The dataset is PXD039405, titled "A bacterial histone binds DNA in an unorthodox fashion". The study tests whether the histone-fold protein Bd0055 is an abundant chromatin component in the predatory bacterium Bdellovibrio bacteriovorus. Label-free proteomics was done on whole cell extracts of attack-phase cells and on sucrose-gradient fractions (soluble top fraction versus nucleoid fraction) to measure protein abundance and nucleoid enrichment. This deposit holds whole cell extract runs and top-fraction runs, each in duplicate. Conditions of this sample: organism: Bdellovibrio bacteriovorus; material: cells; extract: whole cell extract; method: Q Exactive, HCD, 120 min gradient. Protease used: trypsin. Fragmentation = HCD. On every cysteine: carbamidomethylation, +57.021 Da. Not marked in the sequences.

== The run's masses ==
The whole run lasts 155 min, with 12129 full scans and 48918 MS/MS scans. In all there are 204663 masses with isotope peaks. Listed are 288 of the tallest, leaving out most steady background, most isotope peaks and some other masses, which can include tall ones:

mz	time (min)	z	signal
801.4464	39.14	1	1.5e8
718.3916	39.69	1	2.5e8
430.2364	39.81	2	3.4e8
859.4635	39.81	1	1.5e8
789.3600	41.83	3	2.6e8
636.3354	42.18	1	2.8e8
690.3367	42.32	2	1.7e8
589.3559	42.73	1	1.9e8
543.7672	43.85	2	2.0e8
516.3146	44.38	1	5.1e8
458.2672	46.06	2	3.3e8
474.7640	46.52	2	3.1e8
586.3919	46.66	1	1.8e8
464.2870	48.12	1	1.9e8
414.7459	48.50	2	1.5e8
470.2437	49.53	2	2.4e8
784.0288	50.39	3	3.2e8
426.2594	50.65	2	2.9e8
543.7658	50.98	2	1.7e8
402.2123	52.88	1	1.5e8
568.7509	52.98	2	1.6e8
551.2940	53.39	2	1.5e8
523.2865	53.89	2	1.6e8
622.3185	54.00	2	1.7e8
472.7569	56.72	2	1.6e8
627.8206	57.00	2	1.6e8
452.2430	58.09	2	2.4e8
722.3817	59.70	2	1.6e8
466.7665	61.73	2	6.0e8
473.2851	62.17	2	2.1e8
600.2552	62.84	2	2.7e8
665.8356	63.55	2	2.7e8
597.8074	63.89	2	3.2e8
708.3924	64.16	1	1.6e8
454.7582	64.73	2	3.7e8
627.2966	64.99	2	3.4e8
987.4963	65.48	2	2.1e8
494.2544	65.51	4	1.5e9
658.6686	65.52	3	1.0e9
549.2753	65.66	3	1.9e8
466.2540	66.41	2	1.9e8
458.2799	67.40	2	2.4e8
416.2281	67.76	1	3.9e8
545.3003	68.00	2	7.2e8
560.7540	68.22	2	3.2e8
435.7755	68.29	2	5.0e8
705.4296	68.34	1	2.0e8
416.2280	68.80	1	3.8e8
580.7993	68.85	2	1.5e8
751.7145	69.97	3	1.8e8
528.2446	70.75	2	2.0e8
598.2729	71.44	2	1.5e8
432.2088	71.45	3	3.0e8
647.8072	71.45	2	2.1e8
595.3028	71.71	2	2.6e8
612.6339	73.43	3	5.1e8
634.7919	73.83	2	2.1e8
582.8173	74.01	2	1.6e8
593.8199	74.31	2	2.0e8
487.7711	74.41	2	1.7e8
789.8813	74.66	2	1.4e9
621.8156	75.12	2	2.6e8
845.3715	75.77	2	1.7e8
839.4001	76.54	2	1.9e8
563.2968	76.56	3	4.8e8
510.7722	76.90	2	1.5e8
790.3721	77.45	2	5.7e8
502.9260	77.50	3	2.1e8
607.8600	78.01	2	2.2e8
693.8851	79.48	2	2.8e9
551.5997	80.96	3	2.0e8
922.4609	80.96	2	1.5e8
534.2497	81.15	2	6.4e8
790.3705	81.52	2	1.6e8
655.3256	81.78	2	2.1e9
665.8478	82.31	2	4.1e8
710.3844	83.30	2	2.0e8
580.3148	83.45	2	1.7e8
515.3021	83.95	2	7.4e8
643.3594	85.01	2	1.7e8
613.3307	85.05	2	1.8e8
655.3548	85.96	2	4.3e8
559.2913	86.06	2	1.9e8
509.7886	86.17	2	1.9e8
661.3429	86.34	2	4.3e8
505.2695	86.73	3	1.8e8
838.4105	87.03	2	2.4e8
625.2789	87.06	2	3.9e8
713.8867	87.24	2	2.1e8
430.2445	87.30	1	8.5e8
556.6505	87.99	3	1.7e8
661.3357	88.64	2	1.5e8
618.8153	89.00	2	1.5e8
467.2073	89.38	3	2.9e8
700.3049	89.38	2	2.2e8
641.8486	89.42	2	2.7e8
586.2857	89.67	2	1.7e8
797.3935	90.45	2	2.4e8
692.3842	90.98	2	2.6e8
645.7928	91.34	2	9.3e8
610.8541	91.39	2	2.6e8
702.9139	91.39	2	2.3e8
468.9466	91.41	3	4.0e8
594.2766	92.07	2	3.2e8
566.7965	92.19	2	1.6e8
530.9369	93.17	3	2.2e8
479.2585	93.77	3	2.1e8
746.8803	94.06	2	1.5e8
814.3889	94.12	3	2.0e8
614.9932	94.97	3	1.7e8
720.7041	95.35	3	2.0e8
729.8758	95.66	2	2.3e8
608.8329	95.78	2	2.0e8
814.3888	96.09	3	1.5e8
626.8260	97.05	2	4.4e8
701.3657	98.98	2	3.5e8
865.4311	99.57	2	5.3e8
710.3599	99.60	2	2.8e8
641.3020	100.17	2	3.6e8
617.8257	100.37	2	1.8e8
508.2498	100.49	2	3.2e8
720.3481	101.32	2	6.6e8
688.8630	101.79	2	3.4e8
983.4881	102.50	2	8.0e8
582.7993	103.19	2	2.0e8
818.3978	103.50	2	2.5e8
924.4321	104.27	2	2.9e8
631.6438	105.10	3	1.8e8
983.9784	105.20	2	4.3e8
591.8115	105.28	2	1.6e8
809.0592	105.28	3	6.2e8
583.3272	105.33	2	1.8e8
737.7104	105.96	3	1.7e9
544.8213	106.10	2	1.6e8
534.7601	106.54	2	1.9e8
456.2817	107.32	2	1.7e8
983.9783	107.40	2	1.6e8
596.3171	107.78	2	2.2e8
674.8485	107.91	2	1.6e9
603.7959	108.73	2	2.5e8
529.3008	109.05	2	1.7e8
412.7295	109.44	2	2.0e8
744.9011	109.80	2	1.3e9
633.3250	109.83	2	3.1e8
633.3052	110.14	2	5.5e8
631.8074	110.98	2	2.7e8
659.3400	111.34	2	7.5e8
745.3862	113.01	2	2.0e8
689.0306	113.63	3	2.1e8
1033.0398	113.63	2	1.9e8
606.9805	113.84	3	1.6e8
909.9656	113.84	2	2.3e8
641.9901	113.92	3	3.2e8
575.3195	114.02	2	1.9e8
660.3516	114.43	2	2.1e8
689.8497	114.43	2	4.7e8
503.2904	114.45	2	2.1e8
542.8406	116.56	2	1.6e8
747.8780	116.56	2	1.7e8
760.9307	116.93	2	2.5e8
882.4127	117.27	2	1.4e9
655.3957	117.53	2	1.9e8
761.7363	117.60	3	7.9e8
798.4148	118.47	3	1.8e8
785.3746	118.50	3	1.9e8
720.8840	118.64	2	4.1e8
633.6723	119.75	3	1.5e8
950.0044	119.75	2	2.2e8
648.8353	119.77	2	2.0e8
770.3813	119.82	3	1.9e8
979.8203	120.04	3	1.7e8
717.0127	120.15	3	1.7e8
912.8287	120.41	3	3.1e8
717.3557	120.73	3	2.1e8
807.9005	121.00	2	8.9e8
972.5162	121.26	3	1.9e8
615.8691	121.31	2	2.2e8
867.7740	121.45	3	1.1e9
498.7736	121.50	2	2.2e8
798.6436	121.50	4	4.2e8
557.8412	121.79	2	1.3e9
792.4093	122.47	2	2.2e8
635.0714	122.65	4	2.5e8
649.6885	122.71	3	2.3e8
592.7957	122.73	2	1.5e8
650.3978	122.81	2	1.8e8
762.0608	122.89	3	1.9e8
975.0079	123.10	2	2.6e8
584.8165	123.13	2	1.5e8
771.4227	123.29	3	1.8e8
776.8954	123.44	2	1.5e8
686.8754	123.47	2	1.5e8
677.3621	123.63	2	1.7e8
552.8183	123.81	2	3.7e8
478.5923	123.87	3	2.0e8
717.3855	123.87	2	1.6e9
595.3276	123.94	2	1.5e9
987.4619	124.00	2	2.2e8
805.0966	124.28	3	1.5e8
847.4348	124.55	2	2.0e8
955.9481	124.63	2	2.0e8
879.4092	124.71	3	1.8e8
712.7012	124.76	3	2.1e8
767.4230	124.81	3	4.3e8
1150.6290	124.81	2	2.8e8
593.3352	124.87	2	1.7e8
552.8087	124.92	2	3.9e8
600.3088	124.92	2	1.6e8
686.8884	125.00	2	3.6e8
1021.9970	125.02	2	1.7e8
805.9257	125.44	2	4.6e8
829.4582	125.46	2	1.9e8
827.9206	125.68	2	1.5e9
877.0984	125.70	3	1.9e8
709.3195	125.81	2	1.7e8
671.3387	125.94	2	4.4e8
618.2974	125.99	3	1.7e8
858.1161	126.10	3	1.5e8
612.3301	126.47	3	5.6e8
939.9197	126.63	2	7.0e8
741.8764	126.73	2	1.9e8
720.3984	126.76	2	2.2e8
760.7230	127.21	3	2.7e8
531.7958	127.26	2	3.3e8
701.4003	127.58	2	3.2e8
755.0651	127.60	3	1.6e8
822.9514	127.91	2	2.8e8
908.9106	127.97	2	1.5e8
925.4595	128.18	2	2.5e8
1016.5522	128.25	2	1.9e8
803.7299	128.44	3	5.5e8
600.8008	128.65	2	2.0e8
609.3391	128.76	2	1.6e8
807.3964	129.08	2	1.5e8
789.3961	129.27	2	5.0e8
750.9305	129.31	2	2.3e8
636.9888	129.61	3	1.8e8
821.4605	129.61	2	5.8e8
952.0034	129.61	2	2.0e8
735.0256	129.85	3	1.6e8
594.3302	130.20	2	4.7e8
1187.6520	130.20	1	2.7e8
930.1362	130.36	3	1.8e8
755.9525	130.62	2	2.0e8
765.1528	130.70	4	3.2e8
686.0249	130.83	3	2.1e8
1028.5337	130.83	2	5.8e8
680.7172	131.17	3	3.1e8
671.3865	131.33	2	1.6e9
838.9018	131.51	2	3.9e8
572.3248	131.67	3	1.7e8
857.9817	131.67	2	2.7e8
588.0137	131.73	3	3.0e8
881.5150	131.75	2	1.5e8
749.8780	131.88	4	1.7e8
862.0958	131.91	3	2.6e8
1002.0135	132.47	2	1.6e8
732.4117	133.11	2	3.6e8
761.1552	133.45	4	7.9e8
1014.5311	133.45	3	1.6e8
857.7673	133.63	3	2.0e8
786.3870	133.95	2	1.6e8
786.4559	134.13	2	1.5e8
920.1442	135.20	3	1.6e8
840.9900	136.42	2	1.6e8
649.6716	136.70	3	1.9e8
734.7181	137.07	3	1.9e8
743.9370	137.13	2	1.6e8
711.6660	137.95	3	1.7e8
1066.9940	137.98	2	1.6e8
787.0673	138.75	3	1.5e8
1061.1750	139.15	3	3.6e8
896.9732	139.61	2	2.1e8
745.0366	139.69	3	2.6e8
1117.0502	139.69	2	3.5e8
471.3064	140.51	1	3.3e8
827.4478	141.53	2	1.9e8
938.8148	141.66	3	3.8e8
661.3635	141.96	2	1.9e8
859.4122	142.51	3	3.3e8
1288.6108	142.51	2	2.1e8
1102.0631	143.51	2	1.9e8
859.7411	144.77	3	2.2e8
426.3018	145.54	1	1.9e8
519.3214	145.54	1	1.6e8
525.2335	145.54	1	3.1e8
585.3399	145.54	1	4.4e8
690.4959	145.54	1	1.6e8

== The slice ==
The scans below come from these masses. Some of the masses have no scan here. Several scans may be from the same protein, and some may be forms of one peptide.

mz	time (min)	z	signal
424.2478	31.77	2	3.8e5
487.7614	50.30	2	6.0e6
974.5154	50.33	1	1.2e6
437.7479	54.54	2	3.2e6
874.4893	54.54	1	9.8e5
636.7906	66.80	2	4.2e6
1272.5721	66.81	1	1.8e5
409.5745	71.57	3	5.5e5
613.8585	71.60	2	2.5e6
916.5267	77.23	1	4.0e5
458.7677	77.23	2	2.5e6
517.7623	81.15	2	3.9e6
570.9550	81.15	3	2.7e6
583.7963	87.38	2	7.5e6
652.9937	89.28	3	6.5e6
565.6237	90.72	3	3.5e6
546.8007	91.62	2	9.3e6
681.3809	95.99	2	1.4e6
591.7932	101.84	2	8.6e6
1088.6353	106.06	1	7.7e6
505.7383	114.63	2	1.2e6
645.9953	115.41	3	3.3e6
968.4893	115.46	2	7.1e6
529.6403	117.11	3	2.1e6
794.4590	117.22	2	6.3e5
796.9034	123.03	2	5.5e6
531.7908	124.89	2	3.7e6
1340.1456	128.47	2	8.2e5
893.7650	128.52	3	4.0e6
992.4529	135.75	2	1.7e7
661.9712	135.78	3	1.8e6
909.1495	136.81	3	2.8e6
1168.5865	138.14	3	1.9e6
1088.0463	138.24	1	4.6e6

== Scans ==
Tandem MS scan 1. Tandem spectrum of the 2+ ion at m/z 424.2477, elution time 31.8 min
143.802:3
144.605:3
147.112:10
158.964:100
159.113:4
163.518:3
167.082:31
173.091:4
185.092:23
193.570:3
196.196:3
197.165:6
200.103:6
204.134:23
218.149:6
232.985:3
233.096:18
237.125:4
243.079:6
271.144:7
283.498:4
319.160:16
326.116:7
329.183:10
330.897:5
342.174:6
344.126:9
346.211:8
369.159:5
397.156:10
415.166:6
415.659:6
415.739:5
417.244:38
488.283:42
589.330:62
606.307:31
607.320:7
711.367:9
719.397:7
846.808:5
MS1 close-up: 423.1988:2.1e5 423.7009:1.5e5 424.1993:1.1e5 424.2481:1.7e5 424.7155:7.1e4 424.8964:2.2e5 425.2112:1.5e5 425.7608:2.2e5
Marked peaks:
- y1, 147.112
- y2, 204.134
- y3, 319.160
- y6, 606.307
- y7, 719.397
Candidate: KITSVDGK [medium]
Protein: PLD phosphodiesterase domain-containing protein (Bd3603, Q6MHE6), if the peptide is right

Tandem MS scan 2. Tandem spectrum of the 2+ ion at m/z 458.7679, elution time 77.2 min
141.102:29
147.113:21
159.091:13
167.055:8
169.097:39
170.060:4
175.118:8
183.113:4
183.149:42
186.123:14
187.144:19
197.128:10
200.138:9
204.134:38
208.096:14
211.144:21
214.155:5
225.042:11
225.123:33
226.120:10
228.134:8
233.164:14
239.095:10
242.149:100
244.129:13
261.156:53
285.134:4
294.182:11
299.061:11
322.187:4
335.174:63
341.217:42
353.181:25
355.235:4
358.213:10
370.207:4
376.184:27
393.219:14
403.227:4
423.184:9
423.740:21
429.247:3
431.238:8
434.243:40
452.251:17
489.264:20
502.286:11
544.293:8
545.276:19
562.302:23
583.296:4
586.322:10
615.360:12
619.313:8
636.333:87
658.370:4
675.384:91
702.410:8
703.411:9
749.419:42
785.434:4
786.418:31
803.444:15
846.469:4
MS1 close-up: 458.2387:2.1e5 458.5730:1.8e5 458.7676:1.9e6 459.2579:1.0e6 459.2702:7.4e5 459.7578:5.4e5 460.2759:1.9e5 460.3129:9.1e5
Marked peaks:
- y1, 147.113
- y2, 204.134
- y3, 335.174
- y4, 434.243
- y5, 562.302
- y6, 675.384
- y7, 803.444
- b2, 242.149
- b3, 355.235
- y2-H2O, 186.123
- y5-NH3, 545.276
- y7-NH3, 786.418
- b2-NH3, 225.123
- a2, 214.155
- internal LQV, 341.217
- internal QLQ, 370.207
Candidate: LQLQVMGK [high]
Protein: PLD phosphodiesterase domain-containing protein (Bd3603, Q6MHE6)

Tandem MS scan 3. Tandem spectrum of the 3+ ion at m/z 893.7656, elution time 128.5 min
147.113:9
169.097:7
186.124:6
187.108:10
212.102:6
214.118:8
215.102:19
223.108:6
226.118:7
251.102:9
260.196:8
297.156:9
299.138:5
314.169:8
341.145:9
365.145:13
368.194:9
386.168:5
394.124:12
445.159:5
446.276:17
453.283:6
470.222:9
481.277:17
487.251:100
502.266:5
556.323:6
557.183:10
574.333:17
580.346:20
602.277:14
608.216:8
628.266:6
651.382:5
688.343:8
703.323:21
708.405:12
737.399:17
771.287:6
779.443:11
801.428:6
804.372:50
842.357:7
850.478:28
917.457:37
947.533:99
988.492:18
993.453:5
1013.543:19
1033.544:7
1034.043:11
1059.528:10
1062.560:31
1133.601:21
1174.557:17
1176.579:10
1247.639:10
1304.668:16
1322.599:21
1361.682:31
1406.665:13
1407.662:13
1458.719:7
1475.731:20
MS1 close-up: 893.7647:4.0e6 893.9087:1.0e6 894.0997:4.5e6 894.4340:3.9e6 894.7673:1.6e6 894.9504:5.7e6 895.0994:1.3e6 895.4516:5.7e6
Marked peaks:
- y1, 147.113
- y4, 487.251
- y5, 602.277
- y6, 703.323
- y7, 804.372
- y8, 917.457
- y9, 988.492
- y10, 1059.528
- y11, 1174.557
- b3, 226.118
- b4, 297.156
- b5, 368.194
- b6, 481.277
- b7, 580.346
- b8, 708.405
- b9, 779.443
- b10, 850.478
- b11, 1013.543
- b14, 1406.665
- y4-NH3, 470.222
- a6, 453.283
- internal PA, 169.097
- internal DV-CO, 187.108
- internal PN, 212.102
- internal AAA, 214.118
- internal DV, 215.102
- internal PNE, 341.145
- internal YDD, 394.124
- internal DDVD, 445.159
- internal YYDD, 557.183
- b14 isotope, 1407.662
Candidate: GPAAALVQAAYYDDVDAALTTDPNEK [high]
Protein: PLD phosphodiesterase domain-containing protein (Bd3603, Q6MHE6)

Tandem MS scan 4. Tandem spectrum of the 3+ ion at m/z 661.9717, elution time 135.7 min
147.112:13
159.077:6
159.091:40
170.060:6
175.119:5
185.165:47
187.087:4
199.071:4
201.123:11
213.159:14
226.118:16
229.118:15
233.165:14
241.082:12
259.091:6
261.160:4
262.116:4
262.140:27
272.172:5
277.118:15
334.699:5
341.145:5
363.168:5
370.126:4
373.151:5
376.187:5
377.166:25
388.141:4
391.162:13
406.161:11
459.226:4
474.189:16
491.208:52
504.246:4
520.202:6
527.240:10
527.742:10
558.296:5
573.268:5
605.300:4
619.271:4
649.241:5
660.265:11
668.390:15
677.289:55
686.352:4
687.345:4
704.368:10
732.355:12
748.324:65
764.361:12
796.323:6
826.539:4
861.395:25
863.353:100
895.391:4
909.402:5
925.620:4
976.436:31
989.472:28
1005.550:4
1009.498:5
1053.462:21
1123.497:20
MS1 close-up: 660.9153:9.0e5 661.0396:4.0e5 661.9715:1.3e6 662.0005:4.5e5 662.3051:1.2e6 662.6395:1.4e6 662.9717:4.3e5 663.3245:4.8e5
Marked peaks:
- y1, 147.112
- y2, 262.140
- y3, 377.166
- y4, 491.208
- y5, 677.289
- y6, 748.324
- y7, 863.353
- y8, 976.436
- y9, 1123.497
- b2, 213.159
- b7, 732.355
- b8, 861.395
- y5-NH3, 660.265
- a2, 185.165
- internal LD-CO, 201.123
- internal LD, 229.118
- internal FL-CO, 233.165
- internal EE-H2O, 241.082
- internal EE, 259.091
- internal FL, 261.160
- internal GGF, 262.116
- internal FE, 277.118
- internal DAW, 373.151
- internal FLD, 376.187
- internal GGFE, 391.162
- internal FEE, 406.161
- Imm-W, 159.091
Candidate: VIGGFEEEFLDAWNDDK [high]
Protein: PLD phosphodiesterase domain-containing protein (Bd3603, Q6MHE6)

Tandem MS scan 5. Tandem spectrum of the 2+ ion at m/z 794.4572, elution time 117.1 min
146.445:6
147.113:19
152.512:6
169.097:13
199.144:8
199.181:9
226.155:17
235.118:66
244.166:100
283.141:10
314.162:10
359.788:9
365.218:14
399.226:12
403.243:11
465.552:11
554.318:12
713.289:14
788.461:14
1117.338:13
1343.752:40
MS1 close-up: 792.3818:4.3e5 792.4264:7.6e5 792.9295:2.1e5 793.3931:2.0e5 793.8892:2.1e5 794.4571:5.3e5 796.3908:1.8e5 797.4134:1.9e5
Marked peaks:
- y1, 147.113
- y2, 244.166
- b2, 235.118
- b13, 1343.752
- y2-H2O, 226.155
- b3-H2O, 314.162
- internal PPGI, 365.218
Candidate: HPPGIPFGITNLVPK picked at isotope +1 [low]
Protein: PLD phosphodiesterase domain-containing protein (Bd3603, Q6MHE6), if the peptide is right

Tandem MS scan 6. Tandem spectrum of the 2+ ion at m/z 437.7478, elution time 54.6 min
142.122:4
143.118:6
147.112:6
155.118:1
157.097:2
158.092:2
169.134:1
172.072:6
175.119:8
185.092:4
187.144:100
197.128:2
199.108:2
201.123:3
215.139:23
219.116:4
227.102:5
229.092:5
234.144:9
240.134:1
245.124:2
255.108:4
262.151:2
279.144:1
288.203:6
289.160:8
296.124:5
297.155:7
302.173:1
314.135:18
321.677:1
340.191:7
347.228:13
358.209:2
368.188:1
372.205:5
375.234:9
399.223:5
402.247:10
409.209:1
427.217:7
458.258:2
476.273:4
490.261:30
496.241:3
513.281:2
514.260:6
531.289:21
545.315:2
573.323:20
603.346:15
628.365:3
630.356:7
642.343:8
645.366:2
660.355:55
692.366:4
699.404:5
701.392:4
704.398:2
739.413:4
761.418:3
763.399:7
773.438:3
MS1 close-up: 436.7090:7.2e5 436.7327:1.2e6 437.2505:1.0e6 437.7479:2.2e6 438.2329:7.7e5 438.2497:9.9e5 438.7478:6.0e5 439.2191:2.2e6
Marked peaks:
- y1, 147.112
- y2, 234.144
- y3, 347.228
- y4, 476.273
- y5, 573.323
- y6, 660.355
- y7, 773.438
- b2, 215.139
- b3, 302.173
- b4, 399.223
- y4-H2O, 458.258
- y6-H2O, 642.343
- y6-H2O 2+, 321.677
- b2-H2O, 197.128
- a2, 187.144
- internal SP-CO, 157.097
- internal SP, 185.092
- internal PE-CO, 199.108
- internal LS, 201.123
- internal PE, 227.102
- internal SPE-H2O, 296.124
- internal SPE, 314.135
- internal LSPE, 427.217
Candidate: TLSPELSK [high]
Protein: PLD phosphodiesterase domain-containing protein (Bd3603, Q6MHE6)

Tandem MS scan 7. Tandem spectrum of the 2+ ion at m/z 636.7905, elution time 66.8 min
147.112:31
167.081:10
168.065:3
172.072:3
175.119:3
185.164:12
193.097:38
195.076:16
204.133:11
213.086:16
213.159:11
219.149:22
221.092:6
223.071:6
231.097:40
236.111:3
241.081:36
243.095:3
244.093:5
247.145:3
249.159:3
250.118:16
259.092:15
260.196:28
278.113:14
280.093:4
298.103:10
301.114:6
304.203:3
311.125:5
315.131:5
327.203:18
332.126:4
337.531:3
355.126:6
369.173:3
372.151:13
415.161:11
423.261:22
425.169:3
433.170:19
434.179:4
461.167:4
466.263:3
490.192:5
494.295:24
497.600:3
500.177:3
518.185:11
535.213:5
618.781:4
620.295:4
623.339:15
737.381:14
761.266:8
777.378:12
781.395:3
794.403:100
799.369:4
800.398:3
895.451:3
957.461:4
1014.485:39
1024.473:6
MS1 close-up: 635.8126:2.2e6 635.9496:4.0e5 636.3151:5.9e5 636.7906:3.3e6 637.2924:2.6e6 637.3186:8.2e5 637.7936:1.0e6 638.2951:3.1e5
Marked peaks:
- y1, 147.112
- y2, 260.196
- y3, 423.261
- y4, 494.295
- y5, 623.339
- y6, 737.381
- y7, 794.403
- y8, 957.461
- y9, 1014.485
- b2, 259.092
- y7-NH3, 777.378
- b2-H2O, 241.081
- b3-H2O, 298.103
- b4-H2O, 461.167
- b5-H2O, 518.185
- b7-H2O, 761.266
- a2, 231.097
- internal GN, 172.072
- internal GY-CO, 193.097
- internal GY, 221.092
- internal NE, 244.093
- internal GYG, 278.113
- internal GNE, 301.114
- internal NEA, 315.131
- internal GNEA, 372.151
Candidate: EEGYGNEAYLK [high]
Protein: PLD phosphodiesterase domain-containing protein (Bd3603, Q6MHE6)

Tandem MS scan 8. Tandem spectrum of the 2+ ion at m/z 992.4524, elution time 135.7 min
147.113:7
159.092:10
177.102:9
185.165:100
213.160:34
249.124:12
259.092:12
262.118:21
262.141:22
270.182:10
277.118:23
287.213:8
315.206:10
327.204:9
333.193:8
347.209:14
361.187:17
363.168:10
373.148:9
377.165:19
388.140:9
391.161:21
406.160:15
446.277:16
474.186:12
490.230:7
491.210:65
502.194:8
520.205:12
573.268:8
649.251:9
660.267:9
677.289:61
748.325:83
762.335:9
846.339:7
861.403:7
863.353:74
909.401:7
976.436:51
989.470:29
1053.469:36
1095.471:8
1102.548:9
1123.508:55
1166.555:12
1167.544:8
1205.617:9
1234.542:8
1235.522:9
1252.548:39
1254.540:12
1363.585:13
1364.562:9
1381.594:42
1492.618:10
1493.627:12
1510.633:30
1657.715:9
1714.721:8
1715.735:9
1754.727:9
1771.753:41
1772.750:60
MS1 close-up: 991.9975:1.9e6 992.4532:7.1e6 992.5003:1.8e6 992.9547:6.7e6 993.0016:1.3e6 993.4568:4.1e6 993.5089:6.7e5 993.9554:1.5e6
The same neutral mass as scan 4, at another charge and at about the same time. Shared peaks include that scan's y2, y3, y4, y5, y6, y7, y8 and y9.
Marked peaks:
- y1, 147.113
- y2, 262.141
- y3, 377.165
- y4, 491.210
- y5, 677.289
- y6, 748.325
- y7, 863.353
- y8, 976.436
- y9, 1123.508
- y10, 1252.548
- y11, 1381.594
- y12, 1510.633
- y13, 1657.715
- y14, 1714.721
- y15, 1771.753
- b2, 213.160
- b3, 270.182
- b4, 327.204
- b8, 861.403
- y4-NH3, 474.186
- y5-NH3, 660.267
- y10-H2O, 1234.542
- y10-NH3, 1235.522
- y11-H2O, 1363.585
- y11-NH3, 1364.562
- y12-H2O, 1492.618
- y15-NH3, 1754.727
- a2, 185.165
- internal FE-CO, 249.124
- internal EE, 259.092
- internal GGF, 262.118
- internal FE, 277.118
- internal DAW, 373.148
- internal GGFE, 391.161
- internal FEE, 406.160
- Imm-W, 159.092
- y12-H2O isotope, 1493.627
- y14 isotope, 1715.735
- y15 isotope, 1772.750
Candidate: VIGGFEEEFLDAWNDDK [high]
Protein: PLD phosphodiesterase domain-containing protein (Bd3603, Q6MHE6)

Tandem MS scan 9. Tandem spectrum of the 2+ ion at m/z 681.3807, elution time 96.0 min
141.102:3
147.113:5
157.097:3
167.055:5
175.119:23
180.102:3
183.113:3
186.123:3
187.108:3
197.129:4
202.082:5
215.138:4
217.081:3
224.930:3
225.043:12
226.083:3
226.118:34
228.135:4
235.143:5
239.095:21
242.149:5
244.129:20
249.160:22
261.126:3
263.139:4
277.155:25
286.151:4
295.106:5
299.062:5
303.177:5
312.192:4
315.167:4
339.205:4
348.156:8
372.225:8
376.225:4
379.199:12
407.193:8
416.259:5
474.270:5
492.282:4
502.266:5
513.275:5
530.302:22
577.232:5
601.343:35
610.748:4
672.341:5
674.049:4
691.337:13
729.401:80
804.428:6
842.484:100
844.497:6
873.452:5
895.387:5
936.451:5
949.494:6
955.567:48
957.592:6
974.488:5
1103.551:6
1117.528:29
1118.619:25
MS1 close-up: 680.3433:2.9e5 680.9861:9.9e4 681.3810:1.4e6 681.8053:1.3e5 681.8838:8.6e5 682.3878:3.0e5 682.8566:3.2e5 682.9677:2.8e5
Marked peaks:
- y1, 175.119
- y2, 303.177
- y3, 416.259
- y4, 530.302
- y5, 601.343
- y6, 729.401
- y7, 842.484
- y8, 955.567
- b3, 244.129
- b4, 407.193
- y2-NH3, 286.151
- y4-NH3, 513.275
- b3-H2O, 226.118
- b5-H2O, 502.266
- a4, 379.199
- internal SV, 187.108
- internal NI, 228.135
- internal VY-CO, 235.143
- internal LQ, 242.149
- internal YL-CO, 249.160
- internal VY, 263.139
- internal YL, 277.155
- internal VYL, 376.225
Candidate: GSVYLLQANIQR [high]
Protein: PLD phosphodiesterase domain-containing protein (Bd3603, Q6MHE6)

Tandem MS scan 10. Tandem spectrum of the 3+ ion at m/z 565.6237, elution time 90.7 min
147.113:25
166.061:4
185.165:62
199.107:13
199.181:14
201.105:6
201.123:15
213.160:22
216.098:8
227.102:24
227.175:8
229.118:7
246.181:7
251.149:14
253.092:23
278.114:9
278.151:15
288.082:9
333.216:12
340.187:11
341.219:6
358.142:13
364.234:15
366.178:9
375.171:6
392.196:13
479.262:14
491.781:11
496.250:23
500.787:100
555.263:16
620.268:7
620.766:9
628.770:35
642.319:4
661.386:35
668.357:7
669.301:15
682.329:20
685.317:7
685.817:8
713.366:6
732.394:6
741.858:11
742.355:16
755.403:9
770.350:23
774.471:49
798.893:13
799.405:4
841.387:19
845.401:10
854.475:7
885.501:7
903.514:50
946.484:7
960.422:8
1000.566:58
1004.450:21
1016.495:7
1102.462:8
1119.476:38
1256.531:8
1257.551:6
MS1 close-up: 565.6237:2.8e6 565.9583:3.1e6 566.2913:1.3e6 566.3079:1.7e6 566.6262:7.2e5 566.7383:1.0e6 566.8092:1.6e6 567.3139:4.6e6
Marked peaks:
- y1, 147.113
- y2, 278.151
- y3, 392.196
- y4, 555.263
- y5, 669.301
- y6, 770.350
- y7, 841.387
- y8, 1004.450
- y9, 1119.476
- y10, 1256.531
- y10 2+, 628.770
- y11 2+, 685.317
- y12 2+, 741.858
- b2, 213.160
- b7, 854.475
- y3-NH3, 375.171
- a2, 185.165
- internal LLH, 364.234
- internal LHD, 366.178
- internal LLHD, 479.262
- y11 2+ isotope, 685.817
- y12 2+ isotope, 742.355
Candidate: VLLLHDYATNYNMK [high]
Protein: PLD phosphodiesterase domain-containing protein (Bd3603, Q6MHE6)
Apparently also in the isolation window: MPELSQISVK/2 at m/z 566.31, with y2 246.181, y3 333.216, b3 358.142, y6 661.386, y7 774.471, b7 799.405, y8 903.514, y9 1000.566

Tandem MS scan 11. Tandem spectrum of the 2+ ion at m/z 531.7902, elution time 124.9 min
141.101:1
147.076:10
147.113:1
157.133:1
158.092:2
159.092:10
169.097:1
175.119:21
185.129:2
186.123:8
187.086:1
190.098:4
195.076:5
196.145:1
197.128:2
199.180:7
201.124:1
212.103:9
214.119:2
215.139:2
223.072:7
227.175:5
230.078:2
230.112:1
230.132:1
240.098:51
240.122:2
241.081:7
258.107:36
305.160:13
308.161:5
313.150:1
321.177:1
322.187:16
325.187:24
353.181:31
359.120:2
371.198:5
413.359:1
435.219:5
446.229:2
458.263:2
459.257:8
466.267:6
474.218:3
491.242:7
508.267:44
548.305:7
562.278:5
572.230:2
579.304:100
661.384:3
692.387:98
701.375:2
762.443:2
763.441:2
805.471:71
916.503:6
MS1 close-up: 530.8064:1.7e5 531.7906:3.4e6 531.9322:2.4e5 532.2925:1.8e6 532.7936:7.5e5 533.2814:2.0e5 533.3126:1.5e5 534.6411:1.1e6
Marked peaks:
- y1, 175.119
- y2, 322.187
- y3, 508.267
- y4, 579.304
- y5, 692.387
- y6, 805.471
- b2, 258.107
- y1-NH3, 158.092
- y2-NH3, 305.160
- y3-NH3, 491.242
- y4-NH3, 562.278
- y7-NH3, 916.503
- b2-H2O, 240.098
- b2-NH3, 241.081
- b3-H2O, 353.181
- b4-H2O, 466.267
- a2, 230.112
- internal LA-CO, 157.133
- internal LA, 185.129
- internal IL-CO, 199.180
- internal IL, 227.175
- Imm-W, 159.092
Candidate: EQILAWFR [high]
Protein: PLD phosphodiesterase domain-containing protein (Bd3603, Q6MHE6)

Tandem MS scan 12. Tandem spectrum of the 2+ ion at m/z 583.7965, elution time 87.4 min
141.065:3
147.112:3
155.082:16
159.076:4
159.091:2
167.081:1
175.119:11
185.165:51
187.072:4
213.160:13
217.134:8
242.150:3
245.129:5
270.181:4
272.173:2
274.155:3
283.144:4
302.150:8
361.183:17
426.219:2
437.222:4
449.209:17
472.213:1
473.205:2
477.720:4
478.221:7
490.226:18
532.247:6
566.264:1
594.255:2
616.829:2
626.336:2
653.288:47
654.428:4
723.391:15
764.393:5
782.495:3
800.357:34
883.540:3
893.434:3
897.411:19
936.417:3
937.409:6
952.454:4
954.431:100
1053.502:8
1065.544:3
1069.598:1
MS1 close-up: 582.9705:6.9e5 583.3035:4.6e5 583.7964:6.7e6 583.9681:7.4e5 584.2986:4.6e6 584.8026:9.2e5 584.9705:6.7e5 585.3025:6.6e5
Marked peaks:
- y1, 175.119
- y3, 361.183
- y4, 490.226
- y5, 653.288
- y6, 800.357
- y7, 897.411
- y7 2+, 449.209
- y8, 954.431
- y8 2+, 477.720
- y9, 1053.502
- b2, 213.160
- b3, 270.181
- y4-H2O, 472.213
- y8-H2O, 936.417
- y8-NH3, 937.409
- a2, 185.165
- internal GP, 155.082
- internal PF-CO, 217.134
- internal PF, 245.129
- internal GPF, 302.150
- internal PFYEG, 594.255
Candidate: LVGPFYEGER [high]
Protein: PLD phosphodiesterase domain-containing protein (Bd3603, Q6MHE6)
Apparently also in the isolation window: GEGSLGALINDPSIHNR/3 at m/z 583.97, with b2 187.072, y3 426.219, y5 626.336, y6 723.391, y8 952.454, y9 1065.544

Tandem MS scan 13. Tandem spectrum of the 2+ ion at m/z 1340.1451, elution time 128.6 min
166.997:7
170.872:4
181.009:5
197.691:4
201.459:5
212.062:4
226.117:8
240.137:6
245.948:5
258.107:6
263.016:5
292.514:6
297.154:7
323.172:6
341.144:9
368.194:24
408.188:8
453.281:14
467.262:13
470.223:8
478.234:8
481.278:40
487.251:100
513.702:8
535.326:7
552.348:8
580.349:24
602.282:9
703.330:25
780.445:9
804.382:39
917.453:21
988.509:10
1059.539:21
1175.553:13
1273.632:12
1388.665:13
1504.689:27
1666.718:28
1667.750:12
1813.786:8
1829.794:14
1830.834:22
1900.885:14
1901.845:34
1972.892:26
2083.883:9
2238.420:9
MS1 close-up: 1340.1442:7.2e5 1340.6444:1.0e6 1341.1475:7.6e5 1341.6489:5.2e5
The same neutral mass as scan 3, in a different charge state and at about the same time. Recurring here: that scan's b7, y4, y5, y6, y7, y8, y9 and y10.
Marked peaks:
- y4, 487.251
- y5, 602.282
- y6, 703.330
- y7, 804.382
- y8, 917.453
- y9, 988.509
- y10, 1059.539
- y12, 1273.632
- y13, 1388.665
- y15, 1666.718
- y16, 1829.794
- b3, 226.117
- b4, 297.154
- b5, 368.194
- b6, 481.278
- b7, 580.349
- y4-NH3, 470.223
- a6, 453.281
- internal PAA, 240.137
- internal DAA, 258.107
- internal PNE, 341.144
Candidate: GPAAALVQAAYYDDVDAALTTDPNEK [high]
Protein: PLD phosphodiesterase domain-containing protein (Bd3603, Q6MHE6)

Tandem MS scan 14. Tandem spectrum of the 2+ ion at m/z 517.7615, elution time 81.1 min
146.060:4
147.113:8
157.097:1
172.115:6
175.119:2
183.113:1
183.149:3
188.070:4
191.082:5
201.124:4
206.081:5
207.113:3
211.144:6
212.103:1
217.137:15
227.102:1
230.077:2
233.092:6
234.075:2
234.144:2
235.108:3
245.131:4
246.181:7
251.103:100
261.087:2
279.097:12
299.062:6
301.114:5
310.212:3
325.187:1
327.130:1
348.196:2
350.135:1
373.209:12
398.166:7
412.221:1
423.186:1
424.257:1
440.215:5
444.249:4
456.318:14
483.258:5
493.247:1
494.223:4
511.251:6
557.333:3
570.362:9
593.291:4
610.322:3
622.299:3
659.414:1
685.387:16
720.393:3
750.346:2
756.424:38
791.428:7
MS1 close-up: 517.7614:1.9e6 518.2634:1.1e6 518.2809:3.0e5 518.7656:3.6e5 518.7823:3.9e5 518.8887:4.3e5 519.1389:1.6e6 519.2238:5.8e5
Marked peaks:
- y1, 147.113
- y2, 246.181
- y4, 456.318
- y5, 570.362
- y6, 685.387
- y7, 756.424
- b2, 279.097
- b3, 350.135
- b2-H2O, 261.087
- a2, 251.103
- internal PL-CO, 183.149
- internal YA-CO, 207.113
- internal PL, 211.144
- internal NP, 212.103
- internal DN, 230.077
- internal YA, 235.108
- internal ADN, 301.114
- internal PLV, 310.212
- internal NPL, 325.187
- internal DNP, 327.130
- internal ADNP, 398.166
- internal NPLV, 424.257
- internal DNPL, 440.215
Candidate: DYADNPLVK [high]
Protein: PLD phosphodiesterase domain-containing protein (Bd3603, Q6MHE6)
Apparently also in the isolation window: MIAYLAPEK/2 at m/z 518.28, with b2 245.131, y3 373.209, y4 444.249, y5 557.333, y6 720.393, y7 791.428

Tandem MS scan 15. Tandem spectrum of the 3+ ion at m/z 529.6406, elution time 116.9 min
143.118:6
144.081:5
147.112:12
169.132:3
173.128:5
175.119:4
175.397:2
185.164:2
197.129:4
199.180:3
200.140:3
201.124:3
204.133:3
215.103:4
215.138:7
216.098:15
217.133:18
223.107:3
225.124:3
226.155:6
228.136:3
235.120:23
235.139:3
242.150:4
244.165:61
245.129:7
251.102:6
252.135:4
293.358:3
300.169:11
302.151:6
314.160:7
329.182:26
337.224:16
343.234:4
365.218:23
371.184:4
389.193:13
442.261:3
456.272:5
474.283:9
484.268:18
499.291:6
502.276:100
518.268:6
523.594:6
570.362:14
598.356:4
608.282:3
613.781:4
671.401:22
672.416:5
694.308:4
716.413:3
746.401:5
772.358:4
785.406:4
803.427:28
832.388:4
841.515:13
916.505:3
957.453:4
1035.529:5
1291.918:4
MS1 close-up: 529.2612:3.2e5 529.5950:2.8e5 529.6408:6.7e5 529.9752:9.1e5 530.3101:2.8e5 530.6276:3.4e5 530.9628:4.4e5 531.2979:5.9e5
Marked peaks:
- y1, 147.112
- y2, 244.165
- y3, 343.234
- y5, 570.362
- y6, 671.401
- y8, 841.515
- b2, 235.120
- b4, 389.193
- b5, 502.276
- b6 2+, 300.169
- b7, 746.401
- b8, 803.427
- b9, 916.505
- y2-H2O, 226.155
- y14-H2O 2+, 716.413
- b3-H2O, 314.160
- b4-H2O, 371.184
- b5-H2O, 484.268
- b8-H2O, 785.406
- a5, 474.283
- internal VP-CO, 169.132
- internal VP, 197.129
- internal NL-CO, 200.140
- internal IT, 215.138
- internal TN, 216.098
- internal PF-CO, 217.133
- internal NL, 228.136
- internal PF, 245.129
- internal PPG, 252.135
- internal PFG, 302.151
- internal ITN, 329.182
- internal PPGI, 365.218
Candidate: HPPGIPFGITNLVPK [high]
Protein: PLD phosphodiesterase domain-containing protein (Bd3603, Q6MHE6)

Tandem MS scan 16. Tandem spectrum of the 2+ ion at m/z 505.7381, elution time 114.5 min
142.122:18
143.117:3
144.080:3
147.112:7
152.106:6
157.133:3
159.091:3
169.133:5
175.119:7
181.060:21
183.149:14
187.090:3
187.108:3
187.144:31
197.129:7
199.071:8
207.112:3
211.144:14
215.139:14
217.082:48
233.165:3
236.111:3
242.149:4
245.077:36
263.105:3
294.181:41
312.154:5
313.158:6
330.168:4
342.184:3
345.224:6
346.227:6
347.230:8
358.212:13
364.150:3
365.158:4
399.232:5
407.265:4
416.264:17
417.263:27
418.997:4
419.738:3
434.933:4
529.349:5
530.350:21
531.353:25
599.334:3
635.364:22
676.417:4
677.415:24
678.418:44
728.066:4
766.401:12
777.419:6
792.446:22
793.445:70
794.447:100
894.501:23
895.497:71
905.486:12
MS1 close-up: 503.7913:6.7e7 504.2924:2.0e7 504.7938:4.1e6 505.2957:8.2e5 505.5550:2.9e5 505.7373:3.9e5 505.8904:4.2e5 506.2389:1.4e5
Marked peaks:
- y1, 147.112
- y2, 294.181
- y3, 407.265
- y5, 635.364
- y6, 766.401
- b2, 245.077
- a2, 217.082
Candidate: DEMMPIFK [high]
Protein: PLD phosphodiesterase domain-containing protein (Bd3603, Q6MHE6)

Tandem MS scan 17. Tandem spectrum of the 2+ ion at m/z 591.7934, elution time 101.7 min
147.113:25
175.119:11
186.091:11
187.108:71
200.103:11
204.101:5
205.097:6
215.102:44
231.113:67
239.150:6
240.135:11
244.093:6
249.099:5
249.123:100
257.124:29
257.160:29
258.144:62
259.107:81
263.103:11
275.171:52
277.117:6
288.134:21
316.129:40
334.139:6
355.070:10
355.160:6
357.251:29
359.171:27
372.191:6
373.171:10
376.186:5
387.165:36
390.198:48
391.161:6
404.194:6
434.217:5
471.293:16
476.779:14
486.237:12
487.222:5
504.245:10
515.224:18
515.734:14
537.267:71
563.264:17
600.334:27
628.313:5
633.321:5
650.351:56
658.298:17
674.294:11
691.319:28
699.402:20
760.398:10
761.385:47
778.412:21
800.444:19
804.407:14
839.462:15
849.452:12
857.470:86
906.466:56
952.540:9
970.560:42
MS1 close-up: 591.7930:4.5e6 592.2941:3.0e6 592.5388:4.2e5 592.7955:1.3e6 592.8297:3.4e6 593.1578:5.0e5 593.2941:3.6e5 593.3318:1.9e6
Marked peaks:
- y1, 147.113
- y2, 275.171
- y3, 390.198
- y4, 537.267
- y5, 650.351
- y6, 778.412
- y7, 849.452
- y8, 906.466
- b2, 277.117
- b3, 334.139
- y2-H2O, 257.160
- y2-NH3, 258.144
- y3-H2O, 372.191
- y3-NH3, 373.171
- y5-NH3, 633.321
- y6-H2O, 760.398
- y6-NH3, 761.385
- b2-H2O, 259.107
- b3-H2O, 316.129
- b4-H2O, 387.165
- b5-H2O, 515.224
- b6-H2O, 628.313
- a2, 249.123
- internal AQ, 200.103
- internal FG, 205.097
- internal DQ, 244.093
- internal GAQ, 257.124
- internal FD, 263.103
- internal LFD, 376.186
- internal FDQ, 391.161
- internal FGAQ, 404.194
- internal QLFD, 504.245
Candidate: EFGAQLFDQK [high]
Protein: PLD phosphodiesterase domain-containing protein (Bd3603, Q6MHE6)

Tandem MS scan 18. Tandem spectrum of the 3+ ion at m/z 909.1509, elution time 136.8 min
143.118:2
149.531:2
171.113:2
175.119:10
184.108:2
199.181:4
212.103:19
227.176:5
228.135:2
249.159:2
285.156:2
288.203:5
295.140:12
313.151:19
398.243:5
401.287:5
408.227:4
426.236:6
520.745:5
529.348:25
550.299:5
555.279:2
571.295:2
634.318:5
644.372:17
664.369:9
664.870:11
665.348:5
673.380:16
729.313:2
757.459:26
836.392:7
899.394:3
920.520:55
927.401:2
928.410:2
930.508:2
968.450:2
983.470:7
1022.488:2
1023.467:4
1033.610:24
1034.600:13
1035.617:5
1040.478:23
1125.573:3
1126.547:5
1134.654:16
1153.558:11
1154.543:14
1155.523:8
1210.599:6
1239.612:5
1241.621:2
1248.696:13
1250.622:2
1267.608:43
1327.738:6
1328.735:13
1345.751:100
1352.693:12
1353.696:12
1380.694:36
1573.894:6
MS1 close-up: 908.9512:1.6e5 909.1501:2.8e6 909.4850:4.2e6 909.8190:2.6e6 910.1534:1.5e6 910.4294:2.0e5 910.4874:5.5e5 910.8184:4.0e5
Marked peaks:
- y1, 175.119
- y2, 288.203
- y3, 401.287
- y4, 529.348
- y5, 644.372
- y6, 757.459
- y7, 920.520
- y8, 1033.610
- y9, 1134.654
- y10, 1248.696
- y11, 1345.751
- y11 2+, 673.380
- b2, 227.176
- b5, 550.299
- b8, 836.392
- b9, 983.470
- b10, 1040.478
- b10 2+, 520.745
- b11, 1153.558
- b12, 1210.599
- b13, 1267.608
- b14, 1380.694
- y11-H2O, 1327.738
- y11-NH3, 1328.735
- y11-H2O 2+, 664.369
- y11-NH3 2+, 664.870
- y23-NH3 2+, 1241.621
- a2, 199.181
- a11, 1125.573
- a13, 1239.612
- a14, 1352.693
- internal GL-CO, 143.118
- internal GL, 171.113
- internal PN-CO, 184.108
- internal PN, 212.103
- internal GLG, 228.135
- internal GLGG, 285.156
- internal PNT-H2O, 295.140
- internal PNT, 313.151
- internal LPNT, 426.236
- a14 isotope, 1353.696
Candidate: ILADHN(+0.98)GNFGLGGLPNTLYLDQLLR [medium]; or ILADHNGN(+0.98)FGLGGLPNTLYLDQLLR [very low]
The site of the modification is ambiguous.
Protein: PLD phosphodiesterase domain-containing protein (Bd3603, Q6MHE6)

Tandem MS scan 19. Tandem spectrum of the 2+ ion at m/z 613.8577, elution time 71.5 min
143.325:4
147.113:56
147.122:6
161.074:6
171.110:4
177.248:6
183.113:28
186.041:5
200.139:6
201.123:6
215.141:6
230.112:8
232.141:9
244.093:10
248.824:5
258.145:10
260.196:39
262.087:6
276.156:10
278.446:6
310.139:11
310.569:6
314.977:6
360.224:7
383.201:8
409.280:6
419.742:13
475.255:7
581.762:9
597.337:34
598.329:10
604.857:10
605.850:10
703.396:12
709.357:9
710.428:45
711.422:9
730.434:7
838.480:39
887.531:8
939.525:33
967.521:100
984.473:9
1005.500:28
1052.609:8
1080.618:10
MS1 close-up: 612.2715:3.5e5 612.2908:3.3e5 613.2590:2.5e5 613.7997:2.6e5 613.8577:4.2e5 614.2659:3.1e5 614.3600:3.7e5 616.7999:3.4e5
Marked peaks:
- y1, 147.113
- y2, 260.196
- b3, 383.201
- b5, 597.337
- b6, 710.428
- b7, 838.480
- b7 2+, 419.742
- b8, 967.521
- b9, 1080.618
- y9-H2O, 1052.609
- b8-H2O 2+, 475.255
- a8, 939.525
- p-H2O 2+, 604.857
- internal TL, 215.141
Candidate: RPETLLQEIK [high]
Protein: PLD phosphodiesterase domain-containing protein (Bd3603, Q6MHE6)

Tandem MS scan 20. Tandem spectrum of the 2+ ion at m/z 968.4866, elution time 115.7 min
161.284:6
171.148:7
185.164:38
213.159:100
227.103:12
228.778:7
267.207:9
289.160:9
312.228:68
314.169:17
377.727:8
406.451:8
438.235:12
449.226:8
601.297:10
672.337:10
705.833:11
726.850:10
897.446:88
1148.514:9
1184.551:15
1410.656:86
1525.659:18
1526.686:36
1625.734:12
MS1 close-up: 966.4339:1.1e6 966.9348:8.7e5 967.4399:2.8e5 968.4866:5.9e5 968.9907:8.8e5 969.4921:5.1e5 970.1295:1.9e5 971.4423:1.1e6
Marked peaks:
- y4, 438.235
- y5, 601.297
- y6, 672.337
- y8, 897.446
- y11, 1184.551
- y13, 1410.656
- y13 2+, 705.833
- b2, 213.159
- b3, 312.228
- a2, 185.164
- internal PE, 227.103
- internal VVD, 314.169
Candidate: VIVVDPESEAPQAYFGSK [high]
Protein: PLD phosphodiesterase domain-containing protein (Bd3603, Q6MHE6)

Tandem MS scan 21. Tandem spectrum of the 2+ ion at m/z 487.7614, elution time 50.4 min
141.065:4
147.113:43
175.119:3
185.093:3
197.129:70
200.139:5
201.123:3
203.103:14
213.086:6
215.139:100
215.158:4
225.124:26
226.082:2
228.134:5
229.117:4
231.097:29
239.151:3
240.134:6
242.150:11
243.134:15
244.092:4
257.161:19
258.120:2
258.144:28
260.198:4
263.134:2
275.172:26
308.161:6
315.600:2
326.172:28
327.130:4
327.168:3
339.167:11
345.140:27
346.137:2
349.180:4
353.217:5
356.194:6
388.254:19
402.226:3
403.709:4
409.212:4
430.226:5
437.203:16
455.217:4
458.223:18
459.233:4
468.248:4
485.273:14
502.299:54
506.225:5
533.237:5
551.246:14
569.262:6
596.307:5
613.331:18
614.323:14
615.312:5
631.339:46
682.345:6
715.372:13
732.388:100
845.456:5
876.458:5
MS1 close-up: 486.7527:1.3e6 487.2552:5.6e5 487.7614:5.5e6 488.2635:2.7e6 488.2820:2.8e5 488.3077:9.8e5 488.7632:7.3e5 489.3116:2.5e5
Marked peaks:
- y1, 147.113
- y2, 275.172
- y3, 388.254
- y4, 502.299
- y5, 631.339
- y6, 732.388
- b2, 243.134
- y2-H2O, 257.161
- y2-NH3, 258.144
- y4-NH3, 485.273
- y5-H2O, 613.331
- b2-H2O, 225.124
- b3-H2O, 326.172
- b4-H2O, 455.217
- b5-H2O, 569.262
- b6-H2O, 682.345
- a2, 215.139
- internal NL-CO, 200.139
- internal TE-CO, 203.103
- internal TE-H2O, 213.086
- internal EN-H2O, 226.082
- internal NL, 228.134
- internal TE, 231.097
- internal LQ, 242.150
- internal EN, 244.092
- internal TEN-H2O, 327.130
- internal TEN, 345.140
- internal NLQ, 356.194
- internal LTEN, 458.223
Candidate: ELTENLQK [high]
Protein: PLD phosphodiesterase domain-containing protein (Bd3603, Q6MHE6)

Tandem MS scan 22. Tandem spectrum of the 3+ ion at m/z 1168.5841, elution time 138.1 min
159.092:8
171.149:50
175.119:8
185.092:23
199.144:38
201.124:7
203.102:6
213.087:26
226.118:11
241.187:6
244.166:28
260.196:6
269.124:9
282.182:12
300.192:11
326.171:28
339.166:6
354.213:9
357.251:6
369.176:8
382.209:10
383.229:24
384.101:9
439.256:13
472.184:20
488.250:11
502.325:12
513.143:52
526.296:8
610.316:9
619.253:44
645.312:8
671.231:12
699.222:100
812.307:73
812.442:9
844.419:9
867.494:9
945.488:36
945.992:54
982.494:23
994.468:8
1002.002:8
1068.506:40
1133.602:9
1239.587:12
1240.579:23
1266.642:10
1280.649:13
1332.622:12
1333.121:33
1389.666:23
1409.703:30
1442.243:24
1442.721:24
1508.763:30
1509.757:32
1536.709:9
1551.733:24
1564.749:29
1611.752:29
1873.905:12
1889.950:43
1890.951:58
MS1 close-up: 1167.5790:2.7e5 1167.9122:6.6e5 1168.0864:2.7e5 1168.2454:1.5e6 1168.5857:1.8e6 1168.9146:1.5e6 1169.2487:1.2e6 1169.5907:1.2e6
Marked peaks:
- y1, 175.119
- y4, 488.250
- y7, 844.419
- y9, 1068.506
- y11, 1280.649
- y12, 1409.703
- y13, 1508.763
- y17, 1889.950
- y17 2+, 945.488
- y29 2+, 1564.749
- b5, 619.253
- b15, 1611.752
- internal PGN, 269.124
- internal LVS-H2O, 282.182
- internal LVS, 300.192
- internal IPGN, 382.209
- internal PQMD, 472.184
- internal PGNIVE, 610.316
- y17 2+ isotope, 945.992
- y13 isotope, 1509.757
- y17 isotope, 1890.951
Candidate: FPQMDPYSLSAGGFIPGNIVELVSHNEISPER picked at isotope +3 [fairly high]
Protein: PLD phosphodiesterase domain-containing protein (Bd3603, Q6MHE6)

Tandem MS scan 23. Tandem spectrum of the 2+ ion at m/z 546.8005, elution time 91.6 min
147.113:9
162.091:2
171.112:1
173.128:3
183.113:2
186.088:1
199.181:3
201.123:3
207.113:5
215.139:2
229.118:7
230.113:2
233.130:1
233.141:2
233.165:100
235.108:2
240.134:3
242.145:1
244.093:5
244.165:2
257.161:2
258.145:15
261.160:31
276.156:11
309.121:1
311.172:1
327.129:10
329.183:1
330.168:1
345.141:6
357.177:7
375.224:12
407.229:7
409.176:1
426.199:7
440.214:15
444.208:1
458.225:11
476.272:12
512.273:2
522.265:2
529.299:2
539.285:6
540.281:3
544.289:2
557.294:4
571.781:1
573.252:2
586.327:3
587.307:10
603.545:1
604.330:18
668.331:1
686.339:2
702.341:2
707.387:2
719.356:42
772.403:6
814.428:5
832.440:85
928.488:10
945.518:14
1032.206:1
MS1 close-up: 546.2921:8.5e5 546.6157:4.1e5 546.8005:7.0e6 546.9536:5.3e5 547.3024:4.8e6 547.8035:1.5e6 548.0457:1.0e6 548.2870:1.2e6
Marked peaks:
- y1, 147.113
- y2, 276.156
- y3, 375.224
- y4, 476.272
- y5, 604.330
- y6, 719.356
- y7, 832.440
- y8, 945.518
- b2, 261.160
- y2-H2O, 258.145
- y5-NH3, 587.307
- y7-H2O, 814.428
- a2, 233.165
- internal TV-CO, 173.128
- internal TV-H2O, 183.113
- internal TV, 201.123
- internal LD, 229.118
- internal QT, 230.113
- internal DQ, 244.093
- internal QTV-H2O, 311.172
- internal DQT-H2O, 327.129
- internal QTV, 329.183
- internal TVE, 330.168
- internal DQT, 345.141
- internal LDQ, 357.177
- internal DQTV, 444.208
- internal LDQT, 458.225
Candidate: FLLDQTVEK [high]
Protein: PLD phosphodiesterase domain-containing protein (Bd3603, Q6MHE6)

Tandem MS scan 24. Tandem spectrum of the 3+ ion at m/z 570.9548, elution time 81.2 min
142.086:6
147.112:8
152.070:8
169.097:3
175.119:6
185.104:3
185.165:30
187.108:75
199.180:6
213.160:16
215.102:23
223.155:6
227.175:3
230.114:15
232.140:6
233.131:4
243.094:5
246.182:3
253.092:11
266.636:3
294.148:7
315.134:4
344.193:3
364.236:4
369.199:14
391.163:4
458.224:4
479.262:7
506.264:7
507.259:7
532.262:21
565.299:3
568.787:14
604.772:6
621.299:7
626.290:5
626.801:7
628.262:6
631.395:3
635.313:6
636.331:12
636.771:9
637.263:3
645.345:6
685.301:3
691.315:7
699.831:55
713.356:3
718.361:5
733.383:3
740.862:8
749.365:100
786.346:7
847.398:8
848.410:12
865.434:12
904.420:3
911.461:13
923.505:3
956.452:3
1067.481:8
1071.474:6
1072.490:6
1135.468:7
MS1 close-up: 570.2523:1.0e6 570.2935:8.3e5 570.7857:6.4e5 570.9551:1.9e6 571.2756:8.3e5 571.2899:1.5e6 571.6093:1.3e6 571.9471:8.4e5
Compared with scan 10, this peptide measures about 15.99 Da heavier. The peaks in common include scan 10's b2 and y1. Moved by the same mass, divided by the ion's charge: scan 10's y2 to 294.148, y5 to 685.301, y6 to 786.346, y9 to 1135.468, y10 2+ to 636.771.
Marked peaks:
- y1, 147.112
- y2, 294.148
- y5, 685.301
- y6, 786.346
- y9, 1135.468
- y10 2+, 636.771
- b2, 213.160
- y3-CH4SO, 344.193
- y3-NH3, 391.163
- y4-CH4SO, 507.259
- y5-CH4SO, 621.299
- y8-CH4SO, 956.452
- y9-CH4SO, 1071.474
- y10-CH4SO 2+, 604.772
- y10-NH3 2+, 628.262
- a2, 185.165
Candidate: VLLLHDYATNYNM(+15.99)K [fairly high]; or DVVFDRNGYLYHGR [very low]
Different peptides fit this precursor.
Protein: PLD phosphodiesterase domain-containing protein (Bd3603, Q6MHE6)

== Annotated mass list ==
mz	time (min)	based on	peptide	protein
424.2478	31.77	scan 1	KITSVDGK (uncertain)	PLD phosphodiesterase domain-containing protein (Q6MHE6), if the peptide is right
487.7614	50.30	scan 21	ELTENLQK	PLD phosphodiesterase domain-containing protein (Q6MHE6)
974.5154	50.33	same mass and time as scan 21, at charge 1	ELTENLQK	PLD phosphodiesterase domain-containing protein (Q6MHE6)
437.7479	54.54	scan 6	TLSPELSK	PLD phosphodiesterase domain-containing protein (Q6MHE6)
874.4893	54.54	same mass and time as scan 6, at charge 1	TLSPELSK	PLD phosphodiesterase domain-containing protein (Q6MHE6)
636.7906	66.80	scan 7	EEGYGNEAYLK	PLD phosphodiesterase domain-containing protein (Q6MHE6)
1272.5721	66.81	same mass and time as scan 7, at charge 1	EEGYGNEAYLK	PLD phosphodiesterase domain-containing protein (Q6MHE6)
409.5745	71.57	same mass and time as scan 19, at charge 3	RPETLLQEIK	PLD phosphodiesterase domain-containing protein (Q6MHE6)
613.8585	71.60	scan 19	RPETLLQEIK	PLD phosphodiesterase domain-containing protein (Q6MHE6)
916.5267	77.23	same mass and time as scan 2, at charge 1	LQLQVMGK	PLD phosphodiesterase domain-containing protein (Q6MHE6)
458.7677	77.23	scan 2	LQLQVMGK	PLD phosphodiesterase domain-containing protein (Q6MHE6)
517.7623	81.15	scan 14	DYADNPLVK	PLD phosphodiesterase domain-containing protein (Q6MHE6)
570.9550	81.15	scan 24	VLLLHDYATNYNM(+15.99)K	PLD phosphodiesterase domain-containing protein (Q6MHE6)
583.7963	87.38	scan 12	LVGPFYEGER	PLD phosphodiesterase domain-containing protein (Q6MHE6)
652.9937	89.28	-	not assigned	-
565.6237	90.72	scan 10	VLLLHDYATNYNMK	PLD phosphodiesterase domain-containing protein (Q6MHE6)
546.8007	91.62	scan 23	FLLDQTVEK	PLD phosphodiesterase domain-containing protein (Q6MHE6)
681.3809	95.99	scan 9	GSVYLLQANIQR	PLD phosphodiesterase domain-containing protein (Q6MHE6)
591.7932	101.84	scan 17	EFGAQLFDQK	PLD phosphodiesterase domain-containing protein (Q6MHE6)
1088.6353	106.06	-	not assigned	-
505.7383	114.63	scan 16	DEMMPIFK	PLD phosphodiesterase domain-containing protein (Q6MHE6)
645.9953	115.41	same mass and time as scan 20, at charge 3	VIVVDPESEAPQAYFGSK	PLD phosphodiesterase domain-containing protein (Q6MHE6)
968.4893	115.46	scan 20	VIVVDPESEAPQAYFGSK	PLD phosphodiesterase domain-containing protein (Q6MHE6)
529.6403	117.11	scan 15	HPPGIPFGITNLVPK	PLD phosphodiesterase domain-containing protein (Q6MHE6)
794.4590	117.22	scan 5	HPPGIPFGITNLVPK picked at isotope +1 (uncertain)	PLD phosphodiesterase domain-containing protein (Q6MHE6), if the peptide is right
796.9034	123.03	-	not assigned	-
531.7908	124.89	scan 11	EQILAWFR	PLD phosphodiesterase domain-containing protein (Q6MHE6)
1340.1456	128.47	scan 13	GPAAALVQAAYYDDVDAALTTDPNEK	PLD phosphodiesterase domain-containing protein (Q6MHE6)
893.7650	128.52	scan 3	GPAAALVQAAYYDDVDAALTTDPNEK	PLD phosphodiesterase domain-containing protein (Q6MHE6)
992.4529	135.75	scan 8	VIGGFEEEFLDAWNDDK	PLD phosphodiesterase domain-containing protein (Q6MHE6)
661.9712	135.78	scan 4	VIGGFEEEFLDAWNDDK	PLD phosphodiesterase domain-containing protein (Q6MHE6)
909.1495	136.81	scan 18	ILADHN(+0.98)GNFGLGGLPNTLYLDQLLR (site uncertain)	PLD phosphodiesterase domain-containing protein (Q6MHE6)
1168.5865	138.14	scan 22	FPQMDPYSLSAGGFIPGNIVELVSHNEISPER picked at isotope +3	PLD phosphodiesterase domain-containing protein (Q6MHE6)
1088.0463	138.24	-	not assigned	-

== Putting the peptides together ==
- Scans 2, 3, 4, 6, 7, 8, 9, 10, 11, 12, 13, 14, 15, 16, 17, 18, 19, 20, 21, 22, 23 and 24: 19 peptides of PLD phosphodiesterase domain-containing protein (Bd3603, Q6MHE6). These scans cover residues 51-60, 119-127, 154-161, 163-194, 267-275, 284-305, 319-345, 369-386, 405-430, 437-447, 450-457, 530-554 and 613-665 of its 684 residues. Scans 1 and 5 may belong here too.